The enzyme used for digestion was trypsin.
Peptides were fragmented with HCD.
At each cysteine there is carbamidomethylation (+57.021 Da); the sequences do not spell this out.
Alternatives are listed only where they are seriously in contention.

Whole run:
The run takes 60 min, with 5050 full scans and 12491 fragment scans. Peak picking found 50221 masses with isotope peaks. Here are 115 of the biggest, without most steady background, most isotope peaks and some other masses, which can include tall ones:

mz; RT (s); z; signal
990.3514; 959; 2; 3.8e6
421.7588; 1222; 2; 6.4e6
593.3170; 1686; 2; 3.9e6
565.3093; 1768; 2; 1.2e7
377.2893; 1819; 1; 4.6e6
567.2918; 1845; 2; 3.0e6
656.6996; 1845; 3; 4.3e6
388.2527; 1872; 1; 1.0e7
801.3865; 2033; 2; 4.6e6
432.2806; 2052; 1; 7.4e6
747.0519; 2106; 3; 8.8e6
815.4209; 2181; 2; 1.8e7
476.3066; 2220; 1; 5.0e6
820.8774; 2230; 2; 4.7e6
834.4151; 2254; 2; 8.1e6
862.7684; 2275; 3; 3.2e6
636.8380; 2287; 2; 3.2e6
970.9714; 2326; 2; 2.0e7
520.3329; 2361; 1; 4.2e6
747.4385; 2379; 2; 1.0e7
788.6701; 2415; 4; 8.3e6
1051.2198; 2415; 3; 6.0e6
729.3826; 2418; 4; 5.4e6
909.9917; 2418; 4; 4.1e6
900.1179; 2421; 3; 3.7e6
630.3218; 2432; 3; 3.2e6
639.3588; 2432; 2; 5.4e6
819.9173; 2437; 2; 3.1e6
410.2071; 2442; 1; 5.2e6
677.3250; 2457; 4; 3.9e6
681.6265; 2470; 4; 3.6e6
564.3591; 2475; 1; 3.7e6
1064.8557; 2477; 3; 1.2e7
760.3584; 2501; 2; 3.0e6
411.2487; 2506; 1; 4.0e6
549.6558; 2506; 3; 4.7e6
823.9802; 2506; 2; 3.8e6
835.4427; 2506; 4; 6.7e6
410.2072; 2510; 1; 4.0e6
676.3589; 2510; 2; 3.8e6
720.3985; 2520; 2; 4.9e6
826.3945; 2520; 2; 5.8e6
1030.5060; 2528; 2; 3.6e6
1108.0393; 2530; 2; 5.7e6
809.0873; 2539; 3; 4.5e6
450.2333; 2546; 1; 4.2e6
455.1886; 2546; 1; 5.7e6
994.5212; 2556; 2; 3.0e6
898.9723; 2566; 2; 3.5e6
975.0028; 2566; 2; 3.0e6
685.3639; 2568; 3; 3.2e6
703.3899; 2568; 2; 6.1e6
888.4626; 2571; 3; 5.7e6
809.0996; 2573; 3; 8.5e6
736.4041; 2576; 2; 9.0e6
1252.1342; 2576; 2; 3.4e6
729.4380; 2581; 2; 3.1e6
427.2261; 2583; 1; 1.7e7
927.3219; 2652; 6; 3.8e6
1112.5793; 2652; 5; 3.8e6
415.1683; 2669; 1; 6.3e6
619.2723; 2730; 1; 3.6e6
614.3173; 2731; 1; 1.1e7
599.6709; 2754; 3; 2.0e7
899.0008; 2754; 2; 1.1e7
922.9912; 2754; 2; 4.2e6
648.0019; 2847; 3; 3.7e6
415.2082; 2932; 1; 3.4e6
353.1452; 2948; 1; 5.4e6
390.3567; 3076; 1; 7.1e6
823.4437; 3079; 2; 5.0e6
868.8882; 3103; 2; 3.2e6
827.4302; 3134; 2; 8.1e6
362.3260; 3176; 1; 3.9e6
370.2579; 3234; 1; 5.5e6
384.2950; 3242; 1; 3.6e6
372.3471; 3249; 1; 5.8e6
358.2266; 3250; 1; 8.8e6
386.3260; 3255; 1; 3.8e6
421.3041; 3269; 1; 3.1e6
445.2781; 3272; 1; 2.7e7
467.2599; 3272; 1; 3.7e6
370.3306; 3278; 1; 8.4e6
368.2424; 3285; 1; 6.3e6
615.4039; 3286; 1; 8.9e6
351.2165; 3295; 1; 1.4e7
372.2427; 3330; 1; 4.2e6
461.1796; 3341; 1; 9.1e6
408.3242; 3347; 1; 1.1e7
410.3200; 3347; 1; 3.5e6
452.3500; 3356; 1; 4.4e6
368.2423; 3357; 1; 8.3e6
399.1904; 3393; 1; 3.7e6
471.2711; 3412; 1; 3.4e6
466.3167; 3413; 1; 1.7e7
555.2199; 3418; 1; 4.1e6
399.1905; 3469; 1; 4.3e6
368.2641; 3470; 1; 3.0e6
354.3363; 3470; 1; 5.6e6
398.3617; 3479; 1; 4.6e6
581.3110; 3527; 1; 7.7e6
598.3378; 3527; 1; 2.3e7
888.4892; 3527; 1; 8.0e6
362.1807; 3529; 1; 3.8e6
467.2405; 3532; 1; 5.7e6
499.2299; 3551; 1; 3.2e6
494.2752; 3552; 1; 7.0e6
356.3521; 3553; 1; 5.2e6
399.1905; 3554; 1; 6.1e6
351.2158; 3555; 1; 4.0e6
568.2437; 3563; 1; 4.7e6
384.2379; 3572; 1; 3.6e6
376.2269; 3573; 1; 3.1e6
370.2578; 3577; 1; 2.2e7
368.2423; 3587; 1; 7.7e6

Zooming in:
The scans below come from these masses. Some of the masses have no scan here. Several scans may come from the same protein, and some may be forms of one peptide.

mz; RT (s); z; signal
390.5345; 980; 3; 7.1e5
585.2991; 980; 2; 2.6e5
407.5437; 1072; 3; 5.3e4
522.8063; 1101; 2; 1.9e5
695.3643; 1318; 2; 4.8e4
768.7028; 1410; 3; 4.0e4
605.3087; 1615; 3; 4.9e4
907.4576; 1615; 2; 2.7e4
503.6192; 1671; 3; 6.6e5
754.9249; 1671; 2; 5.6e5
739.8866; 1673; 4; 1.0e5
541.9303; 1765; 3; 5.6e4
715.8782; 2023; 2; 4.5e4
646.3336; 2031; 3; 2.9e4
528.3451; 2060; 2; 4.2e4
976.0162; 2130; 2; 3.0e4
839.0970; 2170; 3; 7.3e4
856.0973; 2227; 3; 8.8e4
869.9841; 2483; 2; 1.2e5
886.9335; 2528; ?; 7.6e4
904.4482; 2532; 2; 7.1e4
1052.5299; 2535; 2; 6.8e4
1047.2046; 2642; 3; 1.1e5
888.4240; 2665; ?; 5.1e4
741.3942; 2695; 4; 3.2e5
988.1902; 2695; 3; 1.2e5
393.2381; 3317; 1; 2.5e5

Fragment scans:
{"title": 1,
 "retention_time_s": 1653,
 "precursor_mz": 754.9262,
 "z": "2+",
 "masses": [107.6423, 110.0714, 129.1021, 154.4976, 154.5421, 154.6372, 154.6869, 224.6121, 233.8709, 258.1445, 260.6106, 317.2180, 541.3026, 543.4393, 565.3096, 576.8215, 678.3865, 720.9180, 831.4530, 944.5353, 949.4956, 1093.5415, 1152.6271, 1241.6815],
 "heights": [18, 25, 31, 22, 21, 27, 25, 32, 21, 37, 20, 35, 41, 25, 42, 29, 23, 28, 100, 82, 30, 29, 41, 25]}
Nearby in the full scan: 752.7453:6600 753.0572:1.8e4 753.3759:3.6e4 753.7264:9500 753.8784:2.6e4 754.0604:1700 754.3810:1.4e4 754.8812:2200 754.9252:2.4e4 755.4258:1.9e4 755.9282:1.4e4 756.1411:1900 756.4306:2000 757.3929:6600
Peak assignments: y3 (317.2180), y9 (831.4530), y10 (944.5353), y11^2 (541.3026), y12 (1152.6271), y12^2 (576.8215), b3 (258.1445), b6 (565.3096), b7 (678.3865), b10 (949.4956), y1-18 (129.1021), Imm-H (110.0714)
Peptide matches:
1. SGLVAHIAEASGVVAK: very likely, 90%

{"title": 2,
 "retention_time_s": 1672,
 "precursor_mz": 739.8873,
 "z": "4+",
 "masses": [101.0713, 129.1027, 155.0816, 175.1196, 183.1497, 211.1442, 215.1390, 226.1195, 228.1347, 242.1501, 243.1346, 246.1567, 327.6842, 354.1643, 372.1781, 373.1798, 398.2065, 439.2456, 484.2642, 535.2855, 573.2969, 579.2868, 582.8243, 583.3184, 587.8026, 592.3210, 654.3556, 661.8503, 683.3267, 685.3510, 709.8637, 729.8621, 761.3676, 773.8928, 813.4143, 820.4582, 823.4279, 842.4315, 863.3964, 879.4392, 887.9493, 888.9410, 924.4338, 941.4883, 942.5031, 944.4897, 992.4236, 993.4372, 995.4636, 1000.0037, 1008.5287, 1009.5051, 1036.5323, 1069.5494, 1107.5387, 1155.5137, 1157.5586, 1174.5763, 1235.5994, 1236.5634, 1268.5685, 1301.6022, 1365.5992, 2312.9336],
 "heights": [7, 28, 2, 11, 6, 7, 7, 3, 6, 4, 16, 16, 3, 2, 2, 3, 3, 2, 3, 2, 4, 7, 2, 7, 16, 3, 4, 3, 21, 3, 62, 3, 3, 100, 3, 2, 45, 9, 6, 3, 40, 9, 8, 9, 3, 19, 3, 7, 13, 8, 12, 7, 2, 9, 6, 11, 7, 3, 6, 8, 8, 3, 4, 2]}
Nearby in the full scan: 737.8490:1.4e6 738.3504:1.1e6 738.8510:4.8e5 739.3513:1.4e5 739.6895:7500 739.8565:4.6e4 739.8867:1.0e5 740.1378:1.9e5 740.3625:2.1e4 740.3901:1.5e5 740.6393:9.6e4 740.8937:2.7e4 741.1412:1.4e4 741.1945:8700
Peak assignments: y1 (175.1196), y2 (246.1567), y5 (573.2969), y10^2 (587.8026), y12^2 (709.8637), y14^2 (773.8928), y15^2 (823.4279), y16^2 (887.9493), y17^2 (944.4897), y18^2 (1008.5287), b5^2 (228.1347), b6 (583.3184), b7 (654.3556), b7^2 (327.6842), b9 (842.4315), b11 (1069.5494), b11^2 (535.2855), y10-17 (1157.5586), y10-17^2 (579.2868), y13-17^2 (729.8621), y16-17^2 (879.4392), y18-17^2 (1000.0037), b12-18^2 (582.8243), a2 (101.0713), int. GP (155.0816), int. LE-28 (215.1390), int. AGP (226.1195), int. QL (242.1501), int. LE (243.1346), int. PTQA (398.2065)
Peptide matches:
1. GAKPTQASTVQLEVAGPFPYGQRPTEAR: near certain, 99%

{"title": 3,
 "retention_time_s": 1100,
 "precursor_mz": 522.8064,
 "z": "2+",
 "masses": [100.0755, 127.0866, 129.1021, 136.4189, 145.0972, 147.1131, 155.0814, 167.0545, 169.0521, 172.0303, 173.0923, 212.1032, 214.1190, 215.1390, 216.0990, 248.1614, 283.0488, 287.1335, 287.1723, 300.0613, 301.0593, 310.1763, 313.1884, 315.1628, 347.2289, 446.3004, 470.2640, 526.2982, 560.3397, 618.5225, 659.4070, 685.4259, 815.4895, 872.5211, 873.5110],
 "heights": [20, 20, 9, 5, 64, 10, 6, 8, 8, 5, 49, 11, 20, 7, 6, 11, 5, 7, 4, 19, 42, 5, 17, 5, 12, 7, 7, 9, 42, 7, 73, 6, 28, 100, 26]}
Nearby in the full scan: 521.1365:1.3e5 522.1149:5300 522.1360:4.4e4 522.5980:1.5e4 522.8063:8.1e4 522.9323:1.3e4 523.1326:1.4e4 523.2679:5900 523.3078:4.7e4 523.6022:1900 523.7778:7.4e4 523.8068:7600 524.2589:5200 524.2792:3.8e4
Peak assignments: y1 (147.1131), y2 (248.1614), y3 (347.2289), y4 (446.3004), y5 (560.3397), y6 (659.4070), y8 (815.4895), y9 (872.5211), b2 (173.0923), b4 (287.1335), y1-18 (129.1021), b2-18 (155.0814), b3-18 (212.1032), a2 (145.0972), int. VN (214.1190), int. TGG (216.0990), int. VVN (313.1884)
Peptide matches:
1. ATGGVVNVVTK: near certain, 99%

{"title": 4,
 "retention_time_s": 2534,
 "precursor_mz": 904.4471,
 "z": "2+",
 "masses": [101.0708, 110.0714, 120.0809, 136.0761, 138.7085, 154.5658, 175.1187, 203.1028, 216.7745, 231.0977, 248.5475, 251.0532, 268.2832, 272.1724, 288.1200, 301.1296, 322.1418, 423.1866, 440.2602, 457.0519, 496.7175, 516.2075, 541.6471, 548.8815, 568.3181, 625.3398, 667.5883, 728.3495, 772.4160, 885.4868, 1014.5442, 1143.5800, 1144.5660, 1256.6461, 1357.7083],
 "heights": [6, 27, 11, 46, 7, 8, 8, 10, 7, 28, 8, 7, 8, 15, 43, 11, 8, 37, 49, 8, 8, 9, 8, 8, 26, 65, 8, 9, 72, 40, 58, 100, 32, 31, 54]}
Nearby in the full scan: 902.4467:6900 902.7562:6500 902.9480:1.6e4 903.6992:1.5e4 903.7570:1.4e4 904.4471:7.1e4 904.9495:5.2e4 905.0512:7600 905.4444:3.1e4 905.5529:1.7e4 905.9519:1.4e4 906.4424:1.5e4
Peak assignments: y1 (175.1187), y2 (272.1724), y4 (440.2602), y6 (568.3181), y7 (625.3398), y8 (772.4160), y9 (885.4868), y10 (1014.5442), y11 (1143.5800), y12 (1256.6461), y13 (1357.7083), b2 (231.0977), b3 (288.1200), a2 (203.1028), int. GYT (322.1418), Imm-F (120.0809), Imm-Y (136.0761)
Peptide matches:
1. TEGYTIEELFGGAPAPR: near certain, 99%

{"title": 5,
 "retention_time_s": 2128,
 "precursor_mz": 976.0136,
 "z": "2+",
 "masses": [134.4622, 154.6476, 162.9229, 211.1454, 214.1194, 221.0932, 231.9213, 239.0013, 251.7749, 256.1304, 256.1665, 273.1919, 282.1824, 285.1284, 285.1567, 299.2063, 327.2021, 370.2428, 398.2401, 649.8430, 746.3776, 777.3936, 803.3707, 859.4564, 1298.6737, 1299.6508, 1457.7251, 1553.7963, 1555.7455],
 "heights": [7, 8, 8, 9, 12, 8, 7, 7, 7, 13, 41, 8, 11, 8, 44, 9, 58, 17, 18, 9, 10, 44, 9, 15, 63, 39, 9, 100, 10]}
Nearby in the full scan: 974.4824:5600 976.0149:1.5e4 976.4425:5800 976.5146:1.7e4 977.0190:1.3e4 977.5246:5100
Peak assignments: y7 (746.3776), y8 (859.4564), y12 (1298.6737), y12^2 (649.8430), y15 (1553.7963), y15^2 (777.3936), b3 (256.1665), b4 (327.2021), b5 (398.2401), a4 (299.2063), a5 (370.2428), int. AAA (214.1194), int. APS (256.1304), int. AAAA (285.1567)
Peptide matches:
1. LAAAAPSAPNIDIGITQGDR: very likely, 90%

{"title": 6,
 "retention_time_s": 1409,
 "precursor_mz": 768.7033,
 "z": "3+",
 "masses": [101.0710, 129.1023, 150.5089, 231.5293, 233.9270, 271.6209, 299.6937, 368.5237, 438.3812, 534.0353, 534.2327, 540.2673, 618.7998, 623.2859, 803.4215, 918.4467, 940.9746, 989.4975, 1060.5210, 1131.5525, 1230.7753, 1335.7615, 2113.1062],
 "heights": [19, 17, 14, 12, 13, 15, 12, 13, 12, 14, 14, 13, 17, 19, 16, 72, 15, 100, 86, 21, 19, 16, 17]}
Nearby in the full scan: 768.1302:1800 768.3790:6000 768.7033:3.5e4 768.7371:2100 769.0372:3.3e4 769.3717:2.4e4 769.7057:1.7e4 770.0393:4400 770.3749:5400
Peak assignments: y7 (803.4215), y8 (918.4467), y10 (1060.5210), y11 (1131.5525), y1-18 (129.1023), Imm-Q (101.0710)
Peptide matches:
1. EAADKTAAASEQAAADTQQALDK: toss-up, 60%
2. something unlisted: toss-up, 40%

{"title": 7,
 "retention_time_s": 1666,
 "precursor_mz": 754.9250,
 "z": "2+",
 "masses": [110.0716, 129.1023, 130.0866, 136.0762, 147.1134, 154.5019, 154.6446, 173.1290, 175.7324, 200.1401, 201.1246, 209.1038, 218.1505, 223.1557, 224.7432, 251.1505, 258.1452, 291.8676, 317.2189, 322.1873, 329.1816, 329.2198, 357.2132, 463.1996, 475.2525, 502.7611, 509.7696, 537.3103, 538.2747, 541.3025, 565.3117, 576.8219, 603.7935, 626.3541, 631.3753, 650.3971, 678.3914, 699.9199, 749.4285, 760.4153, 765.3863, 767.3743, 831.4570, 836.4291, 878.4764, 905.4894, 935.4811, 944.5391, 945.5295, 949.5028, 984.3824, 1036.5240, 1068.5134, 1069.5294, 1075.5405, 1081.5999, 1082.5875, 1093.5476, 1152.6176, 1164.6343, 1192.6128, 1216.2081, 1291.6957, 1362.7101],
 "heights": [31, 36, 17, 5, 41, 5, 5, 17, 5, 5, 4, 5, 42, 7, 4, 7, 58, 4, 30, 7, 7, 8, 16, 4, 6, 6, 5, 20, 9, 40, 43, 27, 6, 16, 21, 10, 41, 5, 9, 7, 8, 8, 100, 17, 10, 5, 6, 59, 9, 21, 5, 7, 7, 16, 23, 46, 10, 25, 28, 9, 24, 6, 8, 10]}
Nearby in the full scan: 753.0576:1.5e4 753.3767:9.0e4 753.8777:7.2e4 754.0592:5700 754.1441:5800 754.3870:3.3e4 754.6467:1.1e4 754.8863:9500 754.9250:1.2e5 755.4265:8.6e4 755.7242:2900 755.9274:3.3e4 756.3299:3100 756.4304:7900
The same precursor as scan 1 and at about the same time. Recurring here: scan 1's b7, b10, y3, y9, y10, y11^2, y12 and y12^2.
Peak assignments: y1 (147.1134), y2 (218.1505), y3 (317.2189), y7 (631.3753), y8 (760.4153), y9 (831.4570), y10 (944.5391), y11 (1081.5999), y11^2 (541.3025), y12 (1152.6176), y12^2 (576.8219), y13^2 (626.3541), b3 (258.1452), b4 (357.2132), b6 (565.3117), b7 (678.3914), b8 (749.4285), b9 (878.4764), b10 (949.5028), b10^2 (475.2525), b11 (1036.5240), b12 (1093.5476), b13 (1192.6128), b14 (1291.6957), y1-18 (129.1023), y1-17 (130.0866), y2-18 (200.1401), y2-17 (201.1246), b11-18^2 (509.7696), b12-18 (1075.5405), b12-18^2 (538.2747), a4 (329.2198), a6 (537.3103), a7 (650.3971), a13 (1164.6343), int. AH (209.1038), int. HI-28 (223.1557), int. HI (251.1505), int. AHI (322.1873), Imm-H (110.0716)
Peptide matches:
1. SGLVAHIAEASGVVAK: near certain, 99%

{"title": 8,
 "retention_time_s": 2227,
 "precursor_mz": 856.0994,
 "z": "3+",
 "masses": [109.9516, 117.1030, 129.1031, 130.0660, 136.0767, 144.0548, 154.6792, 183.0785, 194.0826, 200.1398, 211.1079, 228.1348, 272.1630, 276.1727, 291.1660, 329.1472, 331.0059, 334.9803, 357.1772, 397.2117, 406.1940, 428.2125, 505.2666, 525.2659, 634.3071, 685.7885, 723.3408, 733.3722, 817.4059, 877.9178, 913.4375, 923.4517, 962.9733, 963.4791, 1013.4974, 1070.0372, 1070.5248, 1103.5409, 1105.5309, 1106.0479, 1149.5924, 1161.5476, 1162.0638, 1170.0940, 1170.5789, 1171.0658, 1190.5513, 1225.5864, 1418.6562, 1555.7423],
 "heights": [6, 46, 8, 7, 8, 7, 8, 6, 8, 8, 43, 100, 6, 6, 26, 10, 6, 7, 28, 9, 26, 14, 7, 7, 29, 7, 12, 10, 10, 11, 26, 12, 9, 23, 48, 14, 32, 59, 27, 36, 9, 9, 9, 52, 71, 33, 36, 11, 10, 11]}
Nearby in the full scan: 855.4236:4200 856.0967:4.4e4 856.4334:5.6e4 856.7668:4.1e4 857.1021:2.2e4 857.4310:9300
Peak assignments: y3 (291.1660), y4 (406.1940), y5 (505.2666), y6 (634.3071), y7 (733.3722), y10 (1103.5409), y11 (1190.5513), y14 (1555.7423), y16^2 (877.9178), y17^2 (913.4375), y18^2 (962.9733), y19^2 (1013.4974), y20^2 (1070.0372), y22^2 (1170.0940), b2 (228.1348), b3 (357.1772), b4 (428.2125), y1-18 (129.1031), y22-17^2 (1161.5476), y23-17^2 (1225.5864), b2-17 (211.1079), a2 (200.1398), int. TVA (272.1630), int. QEA (329.1472)
Peptide matches:
1. VQEALTVAAQHDLSPSWVEVDSGK: near certain, 99%

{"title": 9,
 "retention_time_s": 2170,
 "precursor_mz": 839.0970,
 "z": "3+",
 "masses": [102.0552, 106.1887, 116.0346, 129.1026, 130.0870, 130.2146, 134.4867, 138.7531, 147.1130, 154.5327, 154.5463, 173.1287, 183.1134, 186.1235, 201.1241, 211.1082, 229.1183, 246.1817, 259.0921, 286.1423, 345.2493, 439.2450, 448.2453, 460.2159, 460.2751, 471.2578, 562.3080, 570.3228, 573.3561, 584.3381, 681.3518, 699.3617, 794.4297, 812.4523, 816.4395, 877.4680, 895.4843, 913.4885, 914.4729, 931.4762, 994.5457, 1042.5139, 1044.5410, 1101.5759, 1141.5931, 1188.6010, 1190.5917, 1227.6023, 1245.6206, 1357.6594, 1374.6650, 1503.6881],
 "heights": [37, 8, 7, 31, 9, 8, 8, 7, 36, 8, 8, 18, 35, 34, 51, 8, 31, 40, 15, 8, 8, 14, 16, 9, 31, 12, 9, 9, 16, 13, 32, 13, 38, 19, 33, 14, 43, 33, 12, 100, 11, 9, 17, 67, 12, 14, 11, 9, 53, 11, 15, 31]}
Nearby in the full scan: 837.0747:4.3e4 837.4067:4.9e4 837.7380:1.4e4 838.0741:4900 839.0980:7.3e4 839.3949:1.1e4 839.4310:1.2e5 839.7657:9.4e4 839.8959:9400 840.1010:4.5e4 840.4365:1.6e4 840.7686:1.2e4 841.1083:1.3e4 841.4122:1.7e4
Peak assignments: y1 (147.1130), y2 (246.1817), y3 (345.2493), y3^2 (173.1287), y4 (460.2751), y5 (573.3561), y7 (816.4395), y8 (931.4762), y9 (1044.5410), y10 (1101.5759), y11 (1188.6010), y12 (1245.6206), y13 (1374.6650), y14 (1503.6881), b2 (229.1183), b3 (286.1423), b7 (699.3617), b8 (812.4523), b9 (913.4885), b11 (1141.5931), y1-18 (129.1026), y1-17 (130.0870), y12-18 (1227.6023), y13-17 (1357.6594), y20-18^2 (1042.5139), b2-18 (211.1082), b7-18 (681.3518), b8-18 (794.4297), b9-18 (895.4843), b9-18^2 (448.2453), b10-18 (994.5457), b11-18^2 (562.3080), a1 (102.0552), a2 (201.1241), int. GK (186.1235), int. EE (259.0921)
Peptide matches:
1. EVGKEGVITVEEGSGLDNELDVVK: near certain, 99%

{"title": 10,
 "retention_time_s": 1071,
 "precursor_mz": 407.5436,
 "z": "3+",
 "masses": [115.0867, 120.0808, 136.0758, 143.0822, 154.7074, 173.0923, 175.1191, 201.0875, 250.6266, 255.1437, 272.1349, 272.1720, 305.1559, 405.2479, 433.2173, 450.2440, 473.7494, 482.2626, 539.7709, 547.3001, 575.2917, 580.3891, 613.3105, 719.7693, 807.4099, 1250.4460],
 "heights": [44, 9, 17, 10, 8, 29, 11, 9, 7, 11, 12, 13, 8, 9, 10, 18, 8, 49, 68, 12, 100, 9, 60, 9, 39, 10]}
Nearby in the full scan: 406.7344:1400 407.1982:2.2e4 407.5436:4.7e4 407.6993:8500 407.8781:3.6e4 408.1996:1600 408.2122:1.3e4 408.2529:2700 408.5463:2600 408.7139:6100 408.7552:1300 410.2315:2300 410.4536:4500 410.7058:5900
Peak assignments: y1 (175.1191), y2 (272.1720), y5 (547.3001), y7 (807.4099), y8^2 (482.2626), y9^2 (539.7709), y10^2 (575.2917), b2 (143.0822), y2-17 (255.1437), y8-17^2 (473.7494), a2 (115.0867), int. DR (272.1349), Imm-F (120.0808), Imm-Y (136.0758)
Peptide matches:
1. AADRPYGAFPR: near certain, 99%

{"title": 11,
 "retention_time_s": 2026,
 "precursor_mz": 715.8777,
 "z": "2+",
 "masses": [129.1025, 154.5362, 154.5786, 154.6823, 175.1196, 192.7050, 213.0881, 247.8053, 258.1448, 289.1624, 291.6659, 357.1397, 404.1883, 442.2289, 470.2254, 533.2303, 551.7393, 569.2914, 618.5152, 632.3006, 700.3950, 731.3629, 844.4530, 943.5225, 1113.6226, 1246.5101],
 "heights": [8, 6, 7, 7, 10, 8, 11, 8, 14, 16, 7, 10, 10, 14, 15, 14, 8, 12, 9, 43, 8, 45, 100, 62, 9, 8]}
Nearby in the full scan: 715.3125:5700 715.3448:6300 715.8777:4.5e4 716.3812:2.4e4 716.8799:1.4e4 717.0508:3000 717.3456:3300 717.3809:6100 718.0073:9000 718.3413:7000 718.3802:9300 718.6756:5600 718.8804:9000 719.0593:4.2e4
Peak assignments: y1 (175.1196), y2 (289.1624), y3 (404.1883), y4 (533.2303), y5 (632.3006), y6 (731.3629), y7 (844.4530), y8 (943.5225), y10 (1113.6226), b7 (700.3950), b2-18 (213.0881), b4-18 (357.1397), b5-18 (470.2254), b6-18 (569.2914), int. SGL (258.1448)
Peptide matches:
1. ETSGLVLVVEDNR: near certain, 99%

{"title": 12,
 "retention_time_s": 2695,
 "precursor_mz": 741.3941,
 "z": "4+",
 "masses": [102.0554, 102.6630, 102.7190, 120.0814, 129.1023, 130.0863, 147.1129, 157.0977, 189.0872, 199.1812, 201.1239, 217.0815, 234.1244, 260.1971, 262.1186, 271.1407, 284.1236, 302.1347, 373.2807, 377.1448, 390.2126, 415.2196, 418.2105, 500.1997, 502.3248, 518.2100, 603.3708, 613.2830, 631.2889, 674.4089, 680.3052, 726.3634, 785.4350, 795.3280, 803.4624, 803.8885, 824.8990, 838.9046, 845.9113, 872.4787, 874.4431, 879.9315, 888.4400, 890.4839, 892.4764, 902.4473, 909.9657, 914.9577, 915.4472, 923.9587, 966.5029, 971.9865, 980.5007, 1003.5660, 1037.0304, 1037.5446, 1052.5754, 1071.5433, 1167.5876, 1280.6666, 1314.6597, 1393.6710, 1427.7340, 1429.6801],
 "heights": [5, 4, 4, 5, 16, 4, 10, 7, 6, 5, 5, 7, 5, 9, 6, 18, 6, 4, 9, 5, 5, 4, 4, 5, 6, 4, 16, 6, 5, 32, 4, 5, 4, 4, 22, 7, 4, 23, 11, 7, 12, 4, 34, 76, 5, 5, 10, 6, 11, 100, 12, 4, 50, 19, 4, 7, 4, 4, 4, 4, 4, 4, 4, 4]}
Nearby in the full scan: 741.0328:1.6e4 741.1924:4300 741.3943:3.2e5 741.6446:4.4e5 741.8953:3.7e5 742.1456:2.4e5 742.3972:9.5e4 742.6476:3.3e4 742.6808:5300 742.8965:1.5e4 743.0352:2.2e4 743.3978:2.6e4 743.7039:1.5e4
Peak assignments: y1 (147.1129), y2 (260.1971), y3 (373.2807), y4 (502.3248), y5 (603.3708), y6 (674.4089), y8 (890.4839), y9 (1003.5660), y15^2 (785.4350), b2 (157.0977), b3 (271.1407), b4 (418.2105), b6 (680.3052), b7 (795.3280), b15^2 (838.9046), b16^2 (888.4400), b17^2 (923.9587), b18^2 (980.5007), y1-17 (130.0863), y8-18 (872.4787), b16-17^2 (879.9315), b17-18^2 (914.9577), b17-17^2 (915.4472), b18-17^2 (971.9865), b20-18^2 (1071.5433), a2 (129.1023), a4 (390.2126), int. SE-28 (189.0872), int. LS (201.1239), int. SE (217.0815), int. NF-28 (234.1244), int. NF (262.1186), int. PDA (284.1236), int. EAT (302.1347), int. NFD (377.1448), int. ATEI (415.2196), Imm-E (102.0554), Imm-F (120.0814)
Peptide matches:
1. GVNFDFDKSNLRPDAVAILSEATEILK: near certain, 99%

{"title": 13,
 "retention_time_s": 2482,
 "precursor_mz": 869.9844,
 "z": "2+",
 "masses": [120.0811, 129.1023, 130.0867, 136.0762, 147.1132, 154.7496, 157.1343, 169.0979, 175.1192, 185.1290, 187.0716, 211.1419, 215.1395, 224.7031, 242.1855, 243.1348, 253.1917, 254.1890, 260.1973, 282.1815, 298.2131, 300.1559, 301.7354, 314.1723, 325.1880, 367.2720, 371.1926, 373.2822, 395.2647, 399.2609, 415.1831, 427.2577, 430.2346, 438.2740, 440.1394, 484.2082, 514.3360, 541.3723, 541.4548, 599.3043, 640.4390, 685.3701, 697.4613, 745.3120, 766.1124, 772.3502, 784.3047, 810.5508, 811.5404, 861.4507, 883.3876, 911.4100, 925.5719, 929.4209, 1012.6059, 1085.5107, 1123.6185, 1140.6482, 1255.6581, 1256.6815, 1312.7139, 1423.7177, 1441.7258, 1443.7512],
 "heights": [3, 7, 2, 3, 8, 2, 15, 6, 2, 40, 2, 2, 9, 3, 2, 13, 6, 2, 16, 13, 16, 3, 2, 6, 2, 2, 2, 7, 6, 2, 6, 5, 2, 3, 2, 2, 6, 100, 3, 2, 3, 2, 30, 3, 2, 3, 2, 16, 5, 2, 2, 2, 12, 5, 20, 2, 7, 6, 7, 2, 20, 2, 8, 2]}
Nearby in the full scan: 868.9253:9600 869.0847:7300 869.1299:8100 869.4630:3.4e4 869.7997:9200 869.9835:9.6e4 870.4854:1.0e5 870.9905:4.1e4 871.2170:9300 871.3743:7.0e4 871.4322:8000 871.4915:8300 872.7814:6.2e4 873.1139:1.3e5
Peak assignments: y1 (147.1132), y2 (260.1973), y3 (373.2822), y5 (541.3723), y6 (640.4390), y7 (697.4613), y8 (810.5508), y9 (925.5719), y10 (1012.6059), y13 (1312.7139), b2 (185.1290), b3 (298.2131), b4 (427.2577), b6 (599.3043), b9 (929.4209), y1-18 (129.1023), y1-17 (130.0867), y2-18 (242.1855), b9-18 (911.4100), a2 (157.1343), a4 (399.2609), int. PA (169.0979), int. EG (187.0716), int. LE-28 (215.1395), int. LE (243.1348), int. PAI (282.1815), int. LEG (300.1559), int. ALE (314.1723), int. GVPA (325.1880), int. ALEG (371.1926), int. PAIL (395.2647), int. LEGD (415.1831)
Peptide matches:
1. LALEGDQSDIGVPAILK: near certain, 99%

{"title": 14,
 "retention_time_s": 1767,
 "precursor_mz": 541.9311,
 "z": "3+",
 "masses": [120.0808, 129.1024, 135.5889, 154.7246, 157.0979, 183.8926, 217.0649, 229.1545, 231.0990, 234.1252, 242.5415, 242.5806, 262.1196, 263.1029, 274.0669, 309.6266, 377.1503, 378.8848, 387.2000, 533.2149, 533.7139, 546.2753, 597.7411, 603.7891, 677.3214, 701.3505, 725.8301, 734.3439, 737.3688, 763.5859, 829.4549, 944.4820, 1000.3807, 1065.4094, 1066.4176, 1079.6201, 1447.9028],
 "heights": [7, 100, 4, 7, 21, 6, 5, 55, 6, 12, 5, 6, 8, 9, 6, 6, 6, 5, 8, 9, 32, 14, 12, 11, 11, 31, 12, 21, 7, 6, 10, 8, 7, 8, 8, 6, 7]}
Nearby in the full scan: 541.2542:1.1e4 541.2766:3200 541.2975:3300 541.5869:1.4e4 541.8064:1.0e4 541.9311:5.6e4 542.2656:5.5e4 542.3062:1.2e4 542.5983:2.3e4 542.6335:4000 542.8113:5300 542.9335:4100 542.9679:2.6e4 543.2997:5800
Peak assignments: y2 (231.0990), y3 (387.2000), y6 (701.3505), y7 (829.4549), y8 (944.4820), y9^2 (546.2753), y10^2 (603.7891), y11^2 (677.3214), y12^2 (734.3439), b2 (157.0979), y12-17^2 (725.8301), b13-17^2 (737.3688), a2 (129.1024), int. NF-28 (234.1252), int. NF (262.1196), int. FD (263.1029), Imm-F (120.0808)
Peptide matches:
1. GVNFDFDKSNLRPD: near certain, 99%

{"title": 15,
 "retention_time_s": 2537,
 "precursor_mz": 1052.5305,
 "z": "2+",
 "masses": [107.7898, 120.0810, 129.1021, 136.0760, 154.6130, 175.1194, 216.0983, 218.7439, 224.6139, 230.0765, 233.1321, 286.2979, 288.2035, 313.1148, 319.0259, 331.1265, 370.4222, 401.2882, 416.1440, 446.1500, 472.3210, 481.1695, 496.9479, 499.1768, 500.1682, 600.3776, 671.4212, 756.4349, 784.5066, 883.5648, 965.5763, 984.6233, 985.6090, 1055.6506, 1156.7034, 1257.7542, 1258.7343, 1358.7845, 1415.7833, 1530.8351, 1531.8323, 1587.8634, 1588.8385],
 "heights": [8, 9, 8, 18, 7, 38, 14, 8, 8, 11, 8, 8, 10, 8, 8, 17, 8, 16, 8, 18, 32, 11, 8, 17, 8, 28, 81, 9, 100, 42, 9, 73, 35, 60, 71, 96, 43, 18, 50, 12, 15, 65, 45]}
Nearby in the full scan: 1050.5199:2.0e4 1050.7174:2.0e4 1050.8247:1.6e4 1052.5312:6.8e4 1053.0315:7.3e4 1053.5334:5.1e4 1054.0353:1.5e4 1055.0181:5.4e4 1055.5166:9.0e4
Peak assignments: y1 (175.1194), y2 (288.2035), y3 (401.2882), y4 (472.3210), y5 (600.3776), y6 (671.4212), y7 (784.5066), y8 (883.5648), y9 (984.6233), y10 (1055.6506), y11 (1156.7034), y12 (1257.7542), y13 (1358.7845), y15 (1530.8351), y16 (1587.8634), b2 (216.0983), b3 (331.1265), b4 (446.1500), b3-18 (313.1148), b5-18 (499.1768), b5-17 (500.1682), int. ND (230.0765), int. NDDA (416.1440), y15+i (1531.8323)
Peptide matches:
1. TNDDAGDGTTTATVLAQALIR: near certain, 99%

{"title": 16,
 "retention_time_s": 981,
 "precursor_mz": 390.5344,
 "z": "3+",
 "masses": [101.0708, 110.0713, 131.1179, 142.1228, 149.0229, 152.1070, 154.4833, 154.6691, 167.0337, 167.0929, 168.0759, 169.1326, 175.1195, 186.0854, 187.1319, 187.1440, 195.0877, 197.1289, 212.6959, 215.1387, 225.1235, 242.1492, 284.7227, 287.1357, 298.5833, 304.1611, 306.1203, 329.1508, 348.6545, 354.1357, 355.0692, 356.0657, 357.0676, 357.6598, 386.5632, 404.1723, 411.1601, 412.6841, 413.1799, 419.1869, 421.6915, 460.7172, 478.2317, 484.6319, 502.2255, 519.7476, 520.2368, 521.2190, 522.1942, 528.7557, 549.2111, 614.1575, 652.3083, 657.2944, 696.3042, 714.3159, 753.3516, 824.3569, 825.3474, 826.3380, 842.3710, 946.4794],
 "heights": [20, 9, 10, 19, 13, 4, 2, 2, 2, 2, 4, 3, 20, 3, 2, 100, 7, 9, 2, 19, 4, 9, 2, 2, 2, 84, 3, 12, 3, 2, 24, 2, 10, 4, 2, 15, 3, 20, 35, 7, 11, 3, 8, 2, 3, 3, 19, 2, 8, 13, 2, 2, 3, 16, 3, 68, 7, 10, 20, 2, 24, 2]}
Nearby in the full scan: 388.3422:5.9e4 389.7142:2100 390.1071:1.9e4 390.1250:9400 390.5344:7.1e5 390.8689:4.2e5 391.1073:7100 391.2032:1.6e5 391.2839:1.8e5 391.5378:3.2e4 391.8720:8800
Peak assignments: y1 (175.1195), y2 (304.1611), y3 (419.1869), y4 (520.2368), y5 (657.2944), y5^2 (329.1508), y6 (714.3159), y6^2 (357.6598), y7 (842.3710), y7^2 (421.6915), y8^2 (478.2317), y9^2 (528.7557), b2 (215.1387), y2-17 (287.1357), y4-18 (502.2255), y6-18 (696.3042), y6-18^2 (348.6545), y7-18 (824.3569), y7-17 (825.3474), y7-18^2 (412.6841), y7-17^2 (413.1799), y9-18^2 (519.7476), b2-18 (197.1289), a2 (187.1440), int. GH-28 (167.0929), int. QG (186.0854), int. GH (195.0877), int. LQ (242.1492), int. GHTD (411.1601), Imm-Q (101.0708), Imm-H (110.0713)
Peptide matches:
1. ITLQGHTDER: near certain, 99%

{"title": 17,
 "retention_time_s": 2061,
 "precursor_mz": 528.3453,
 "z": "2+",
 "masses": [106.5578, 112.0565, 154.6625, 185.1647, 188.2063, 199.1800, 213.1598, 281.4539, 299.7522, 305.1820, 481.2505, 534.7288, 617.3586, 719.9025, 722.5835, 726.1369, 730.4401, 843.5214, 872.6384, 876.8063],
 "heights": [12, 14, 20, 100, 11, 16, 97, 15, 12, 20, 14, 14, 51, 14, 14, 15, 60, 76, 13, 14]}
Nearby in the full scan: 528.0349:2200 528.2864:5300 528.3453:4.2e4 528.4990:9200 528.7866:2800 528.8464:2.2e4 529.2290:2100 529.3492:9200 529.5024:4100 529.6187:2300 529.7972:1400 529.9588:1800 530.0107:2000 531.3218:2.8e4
Peak assignments: y3 (305.1820), y6 (617.3586), y7 (730.4401), y8 (843.5214), b2 (213.1598), a2 (185.1647)
Peptide matches:
1. VLLLVNVASK: very likely, 90%

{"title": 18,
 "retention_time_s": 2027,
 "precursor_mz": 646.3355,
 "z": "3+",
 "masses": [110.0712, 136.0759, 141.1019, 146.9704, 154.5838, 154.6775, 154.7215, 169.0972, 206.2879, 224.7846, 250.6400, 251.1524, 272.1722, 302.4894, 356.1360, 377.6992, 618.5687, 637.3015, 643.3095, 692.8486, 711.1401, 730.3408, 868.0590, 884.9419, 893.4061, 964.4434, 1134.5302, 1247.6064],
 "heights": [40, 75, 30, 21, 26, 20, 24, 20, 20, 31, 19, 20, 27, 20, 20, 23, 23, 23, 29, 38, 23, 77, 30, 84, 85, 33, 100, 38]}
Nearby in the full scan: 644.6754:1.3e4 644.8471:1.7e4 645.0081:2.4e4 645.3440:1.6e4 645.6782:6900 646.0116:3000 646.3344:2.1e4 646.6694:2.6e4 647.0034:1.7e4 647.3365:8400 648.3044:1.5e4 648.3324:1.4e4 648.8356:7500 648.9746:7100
Peak assignments: y2 (272.1722), y5 (643.3095), y6 (730.3408), y7 (893.4061), y8 (964.4434), y10 (1134.5302), y11 (1247.6064), y12^2 (692.8486), y16^2 (884.9419), b2 (169.0972), a2 (141.1019), Imm-H (110.0712), Imm-Y (136.0759)
Peptide matches:
1. APGDVIHLGLAYSQENPR: very likely, 90%

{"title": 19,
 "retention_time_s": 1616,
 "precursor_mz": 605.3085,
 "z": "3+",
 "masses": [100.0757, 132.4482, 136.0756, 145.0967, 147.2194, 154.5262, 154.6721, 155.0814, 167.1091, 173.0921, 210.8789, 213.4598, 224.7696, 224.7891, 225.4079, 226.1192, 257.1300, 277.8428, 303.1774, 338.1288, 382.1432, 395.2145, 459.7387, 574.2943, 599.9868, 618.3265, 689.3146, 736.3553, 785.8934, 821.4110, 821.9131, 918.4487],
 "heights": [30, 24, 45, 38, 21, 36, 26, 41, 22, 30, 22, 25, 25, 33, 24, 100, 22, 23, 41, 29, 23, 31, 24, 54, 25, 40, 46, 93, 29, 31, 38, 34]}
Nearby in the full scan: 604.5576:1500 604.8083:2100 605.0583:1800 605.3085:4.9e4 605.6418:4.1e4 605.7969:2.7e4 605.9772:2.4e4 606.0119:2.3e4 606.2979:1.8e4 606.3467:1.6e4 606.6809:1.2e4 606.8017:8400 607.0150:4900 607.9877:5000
Peak assignments: y3 (303.1774), y6 (574.2943), y7 (689.3146), y9 (918.4487), y9^2 (459.7387), y13^2 (736.3553), y14^2 (785.8934), y15^2 (821.4110), b2 (173.0921), b2-18 (155.0814), b3-18 (226.1192), a2 (145.0967), Imm-Y (136.0756), y15^2+i (821.9131)
Peptide matches:
1. ATAVYNYLTKN(deam)GVDAGR: very likely, 90%

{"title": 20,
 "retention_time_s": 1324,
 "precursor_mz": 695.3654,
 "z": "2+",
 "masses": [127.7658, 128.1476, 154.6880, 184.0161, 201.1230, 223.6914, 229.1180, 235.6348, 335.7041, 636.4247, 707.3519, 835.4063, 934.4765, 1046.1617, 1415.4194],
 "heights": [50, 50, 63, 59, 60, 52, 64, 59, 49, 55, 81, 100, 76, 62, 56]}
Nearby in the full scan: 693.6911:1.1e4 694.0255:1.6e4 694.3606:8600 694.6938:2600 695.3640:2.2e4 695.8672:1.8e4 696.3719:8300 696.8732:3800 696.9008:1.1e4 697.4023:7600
Peak assignments: y7 (707.3519), y8 (835.4063), y9 (934.4765), b2 (229.1180), a2 (201.1230)
Peptide matches:
1. VELNVQSDSVTAK: very likely, 90%

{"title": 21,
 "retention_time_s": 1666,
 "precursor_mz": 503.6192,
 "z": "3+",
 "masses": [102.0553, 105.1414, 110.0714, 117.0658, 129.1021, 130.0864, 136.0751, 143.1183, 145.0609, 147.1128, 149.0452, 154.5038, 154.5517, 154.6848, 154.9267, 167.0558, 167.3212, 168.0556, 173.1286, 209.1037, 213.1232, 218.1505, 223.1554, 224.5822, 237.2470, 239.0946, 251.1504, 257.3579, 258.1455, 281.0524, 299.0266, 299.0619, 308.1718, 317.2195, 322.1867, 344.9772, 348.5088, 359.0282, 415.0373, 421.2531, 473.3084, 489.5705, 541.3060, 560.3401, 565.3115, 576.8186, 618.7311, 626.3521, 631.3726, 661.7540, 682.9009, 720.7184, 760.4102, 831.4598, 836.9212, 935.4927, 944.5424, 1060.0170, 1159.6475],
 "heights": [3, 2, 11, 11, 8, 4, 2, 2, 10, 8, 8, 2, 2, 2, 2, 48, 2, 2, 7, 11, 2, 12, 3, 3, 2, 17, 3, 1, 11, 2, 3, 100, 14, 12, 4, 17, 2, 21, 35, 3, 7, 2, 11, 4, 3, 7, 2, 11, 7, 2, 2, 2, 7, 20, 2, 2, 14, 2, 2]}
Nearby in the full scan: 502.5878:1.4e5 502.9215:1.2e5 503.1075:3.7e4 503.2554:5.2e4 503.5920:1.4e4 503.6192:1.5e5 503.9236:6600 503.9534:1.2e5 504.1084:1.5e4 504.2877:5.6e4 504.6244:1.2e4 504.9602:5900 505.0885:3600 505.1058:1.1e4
Same neutral mass as scan 7, at another charge and at about the same time. The peaks in common include that scan's y3, y7, y8, y9, y10, y11^2, y12^2 and y13^2.
Peak assignments: y1 (147.1128), y2 (218.1505), y3 (317.2195), y5 (473.3084), y6 (560.3401), y7 (631.3726), y8 (760.4102), y9 (831.4598), y10 (944.5424), y11^2 (541.3060), y12^2 (576.8186), y13^2 (626.3521), y14^2 (682.9009), b2 (145.0609), b3 (258.1455), b6 (565.3115), y1-18 (129.1021), y1-17 (130.0864), a2 (117.0658), int. VAH (308.1718), int. AHI (322.1867), int. LVAH (421.2531), Imm-E (102.0553), Imm-H (110.0714)
Peptide matches:
1. SGLVAHIAEASGVVAK: near certain, 99%

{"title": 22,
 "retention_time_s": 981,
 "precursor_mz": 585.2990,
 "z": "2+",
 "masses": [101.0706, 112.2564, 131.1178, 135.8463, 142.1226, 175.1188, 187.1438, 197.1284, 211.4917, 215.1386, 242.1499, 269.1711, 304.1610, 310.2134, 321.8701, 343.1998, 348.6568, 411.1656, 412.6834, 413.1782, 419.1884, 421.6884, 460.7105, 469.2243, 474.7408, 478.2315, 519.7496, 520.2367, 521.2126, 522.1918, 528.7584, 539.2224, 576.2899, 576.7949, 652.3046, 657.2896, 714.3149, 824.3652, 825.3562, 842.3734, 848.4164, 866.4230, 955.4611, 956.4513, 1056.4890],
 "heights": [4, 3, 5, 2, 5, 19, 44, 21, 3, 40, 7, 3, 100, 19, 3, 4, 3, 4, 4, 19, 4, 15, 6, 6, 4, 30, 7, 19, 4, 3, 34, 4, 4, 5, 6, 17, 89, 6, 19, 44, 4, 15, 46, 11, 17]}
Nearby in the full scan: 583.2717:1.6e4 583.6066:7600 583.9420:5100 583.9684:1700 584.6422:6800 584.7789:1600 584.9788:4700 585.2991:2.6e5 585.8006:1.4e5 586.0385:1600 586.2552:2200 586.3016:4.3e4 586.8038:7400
The same neutral mass as scan 16, in a different charge state and at about the same time. Shared peaks include that scan's y3, y4, y5, y6, y7, y7^2, y8^2 and y9^2.
Peak assignments: y1 (175.1188), y2 (304.1610), y3 (419.1884), y4 (520.2367), y5 (657.2896), y6 (714.3149), y7 (842.3734), y7^2 (421.6884), y8 (955.4611), y8^2 (478.2315), y9 (1056.4890), y9^2 (528.7584), b2 (215.1386), b8 (866.4230), y6-18^2 (348.6568), y7-18 (824.3652), y7-17 (825.3562), y7-18^2 (412.6834), y7-17^2 (413.1782), y8-18^2 (469.2243), y9-18^2 (519.7496), b2-18 (197.1284), b3-18 (310.2134), b8-18 (848.4164), a2 (187.1438), precursor-18^2 (576.2899), int. LQ (242.1499), int. TLQ (343.1998), Imm-Q (101.0706), precursor-18^2+i (576.7949)
Peptide matches:
1. ITLQGHTDER: near certain, 99%

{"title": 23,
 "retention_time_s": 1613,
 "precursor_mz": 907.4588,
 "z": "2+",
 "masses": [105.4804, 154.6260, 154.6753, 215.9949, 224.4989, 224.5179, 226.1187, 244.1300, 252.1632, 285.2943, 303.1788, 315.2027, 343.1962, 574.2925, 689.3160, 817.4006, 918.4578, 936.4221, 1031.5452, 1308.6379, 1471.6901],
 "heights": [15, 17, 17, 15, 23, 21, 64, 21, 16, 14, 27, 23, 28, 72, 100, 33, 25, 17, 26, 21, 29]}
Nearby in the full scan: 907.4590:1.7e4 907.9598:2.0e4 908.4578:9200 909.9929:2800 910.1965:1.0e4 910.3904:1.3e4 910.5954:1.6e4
The same neutral mass as scan 19, at another charge and at about the same time. The peaks in common include that scan's y3, y6, y7 and y9.
Peak assignments: y3 (303.1788), y6 (574.2925), y7 (689.3160), y8 (817.4006), y9 (918.4578), y10 (1031.5452), y12 (1308.6379), y13 (1471.6901), b3 (244.1300), b4 (343.1962), b3-18 (226.1187), a4 (315.2027)
Peptide matches:
1. ATAVYNYLTKN(deam)GVDAGR: near certain, 99%

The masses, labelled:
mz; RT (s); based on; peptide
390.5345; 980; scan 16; ITLQGHTDER
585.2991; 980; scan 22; ITLQGHTDER
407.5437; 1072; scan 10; AADRPYGAFPR
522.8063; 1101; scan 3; ATGGVVNVVTK
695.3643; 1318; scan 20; VELNVQSDSVTAK
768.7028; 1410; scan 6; EAADKTAAASEQAAADTQQALDK (uncertain)
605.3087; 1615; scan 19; ATAVYNYLTKN(deam)GVDAGR
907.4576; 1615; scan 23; ATAVYNYLTKN(deam)GVDAGR
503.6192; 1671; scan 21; SGLVAHIAEASGVVAK
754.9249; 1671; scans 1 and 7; SGLVAHIAEASGVVAK
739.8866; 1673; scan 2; GAKPTQASTVQLEVAGPFPYGQRPTEAR
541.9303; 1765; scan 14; GVNFDFDKSNLRPD
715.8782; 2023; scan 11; ETSGLVLVVEDNR
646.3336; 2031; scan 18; APGDVIHLGLAYSQENPR
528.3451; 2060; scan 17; VLLLVNVASK
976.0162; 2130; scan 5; LAAAAPSAPNIDIGITQGDR
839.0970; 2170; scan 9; EVGKEGVITVEEGSGLDNELDVVK
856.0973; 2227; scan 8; VQEALTVAAQHDLSPSWVEVDSGK
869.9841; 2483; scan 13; LALEGDQSDIGVPAILK
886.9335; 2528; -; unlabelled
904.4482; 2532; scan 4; TEGYTIEELFGGAPAPR
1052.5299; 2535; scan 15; TNDDAGDGTTTATVLAQALIR
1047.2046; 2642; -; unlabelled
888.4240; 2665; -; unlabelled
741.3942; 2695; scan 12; GVNFDFDKSNLRPDAVAILSEATEILK
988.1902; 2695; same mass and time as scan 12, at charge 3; GVNFDFDKSNLRPDAVAILSEATEILK
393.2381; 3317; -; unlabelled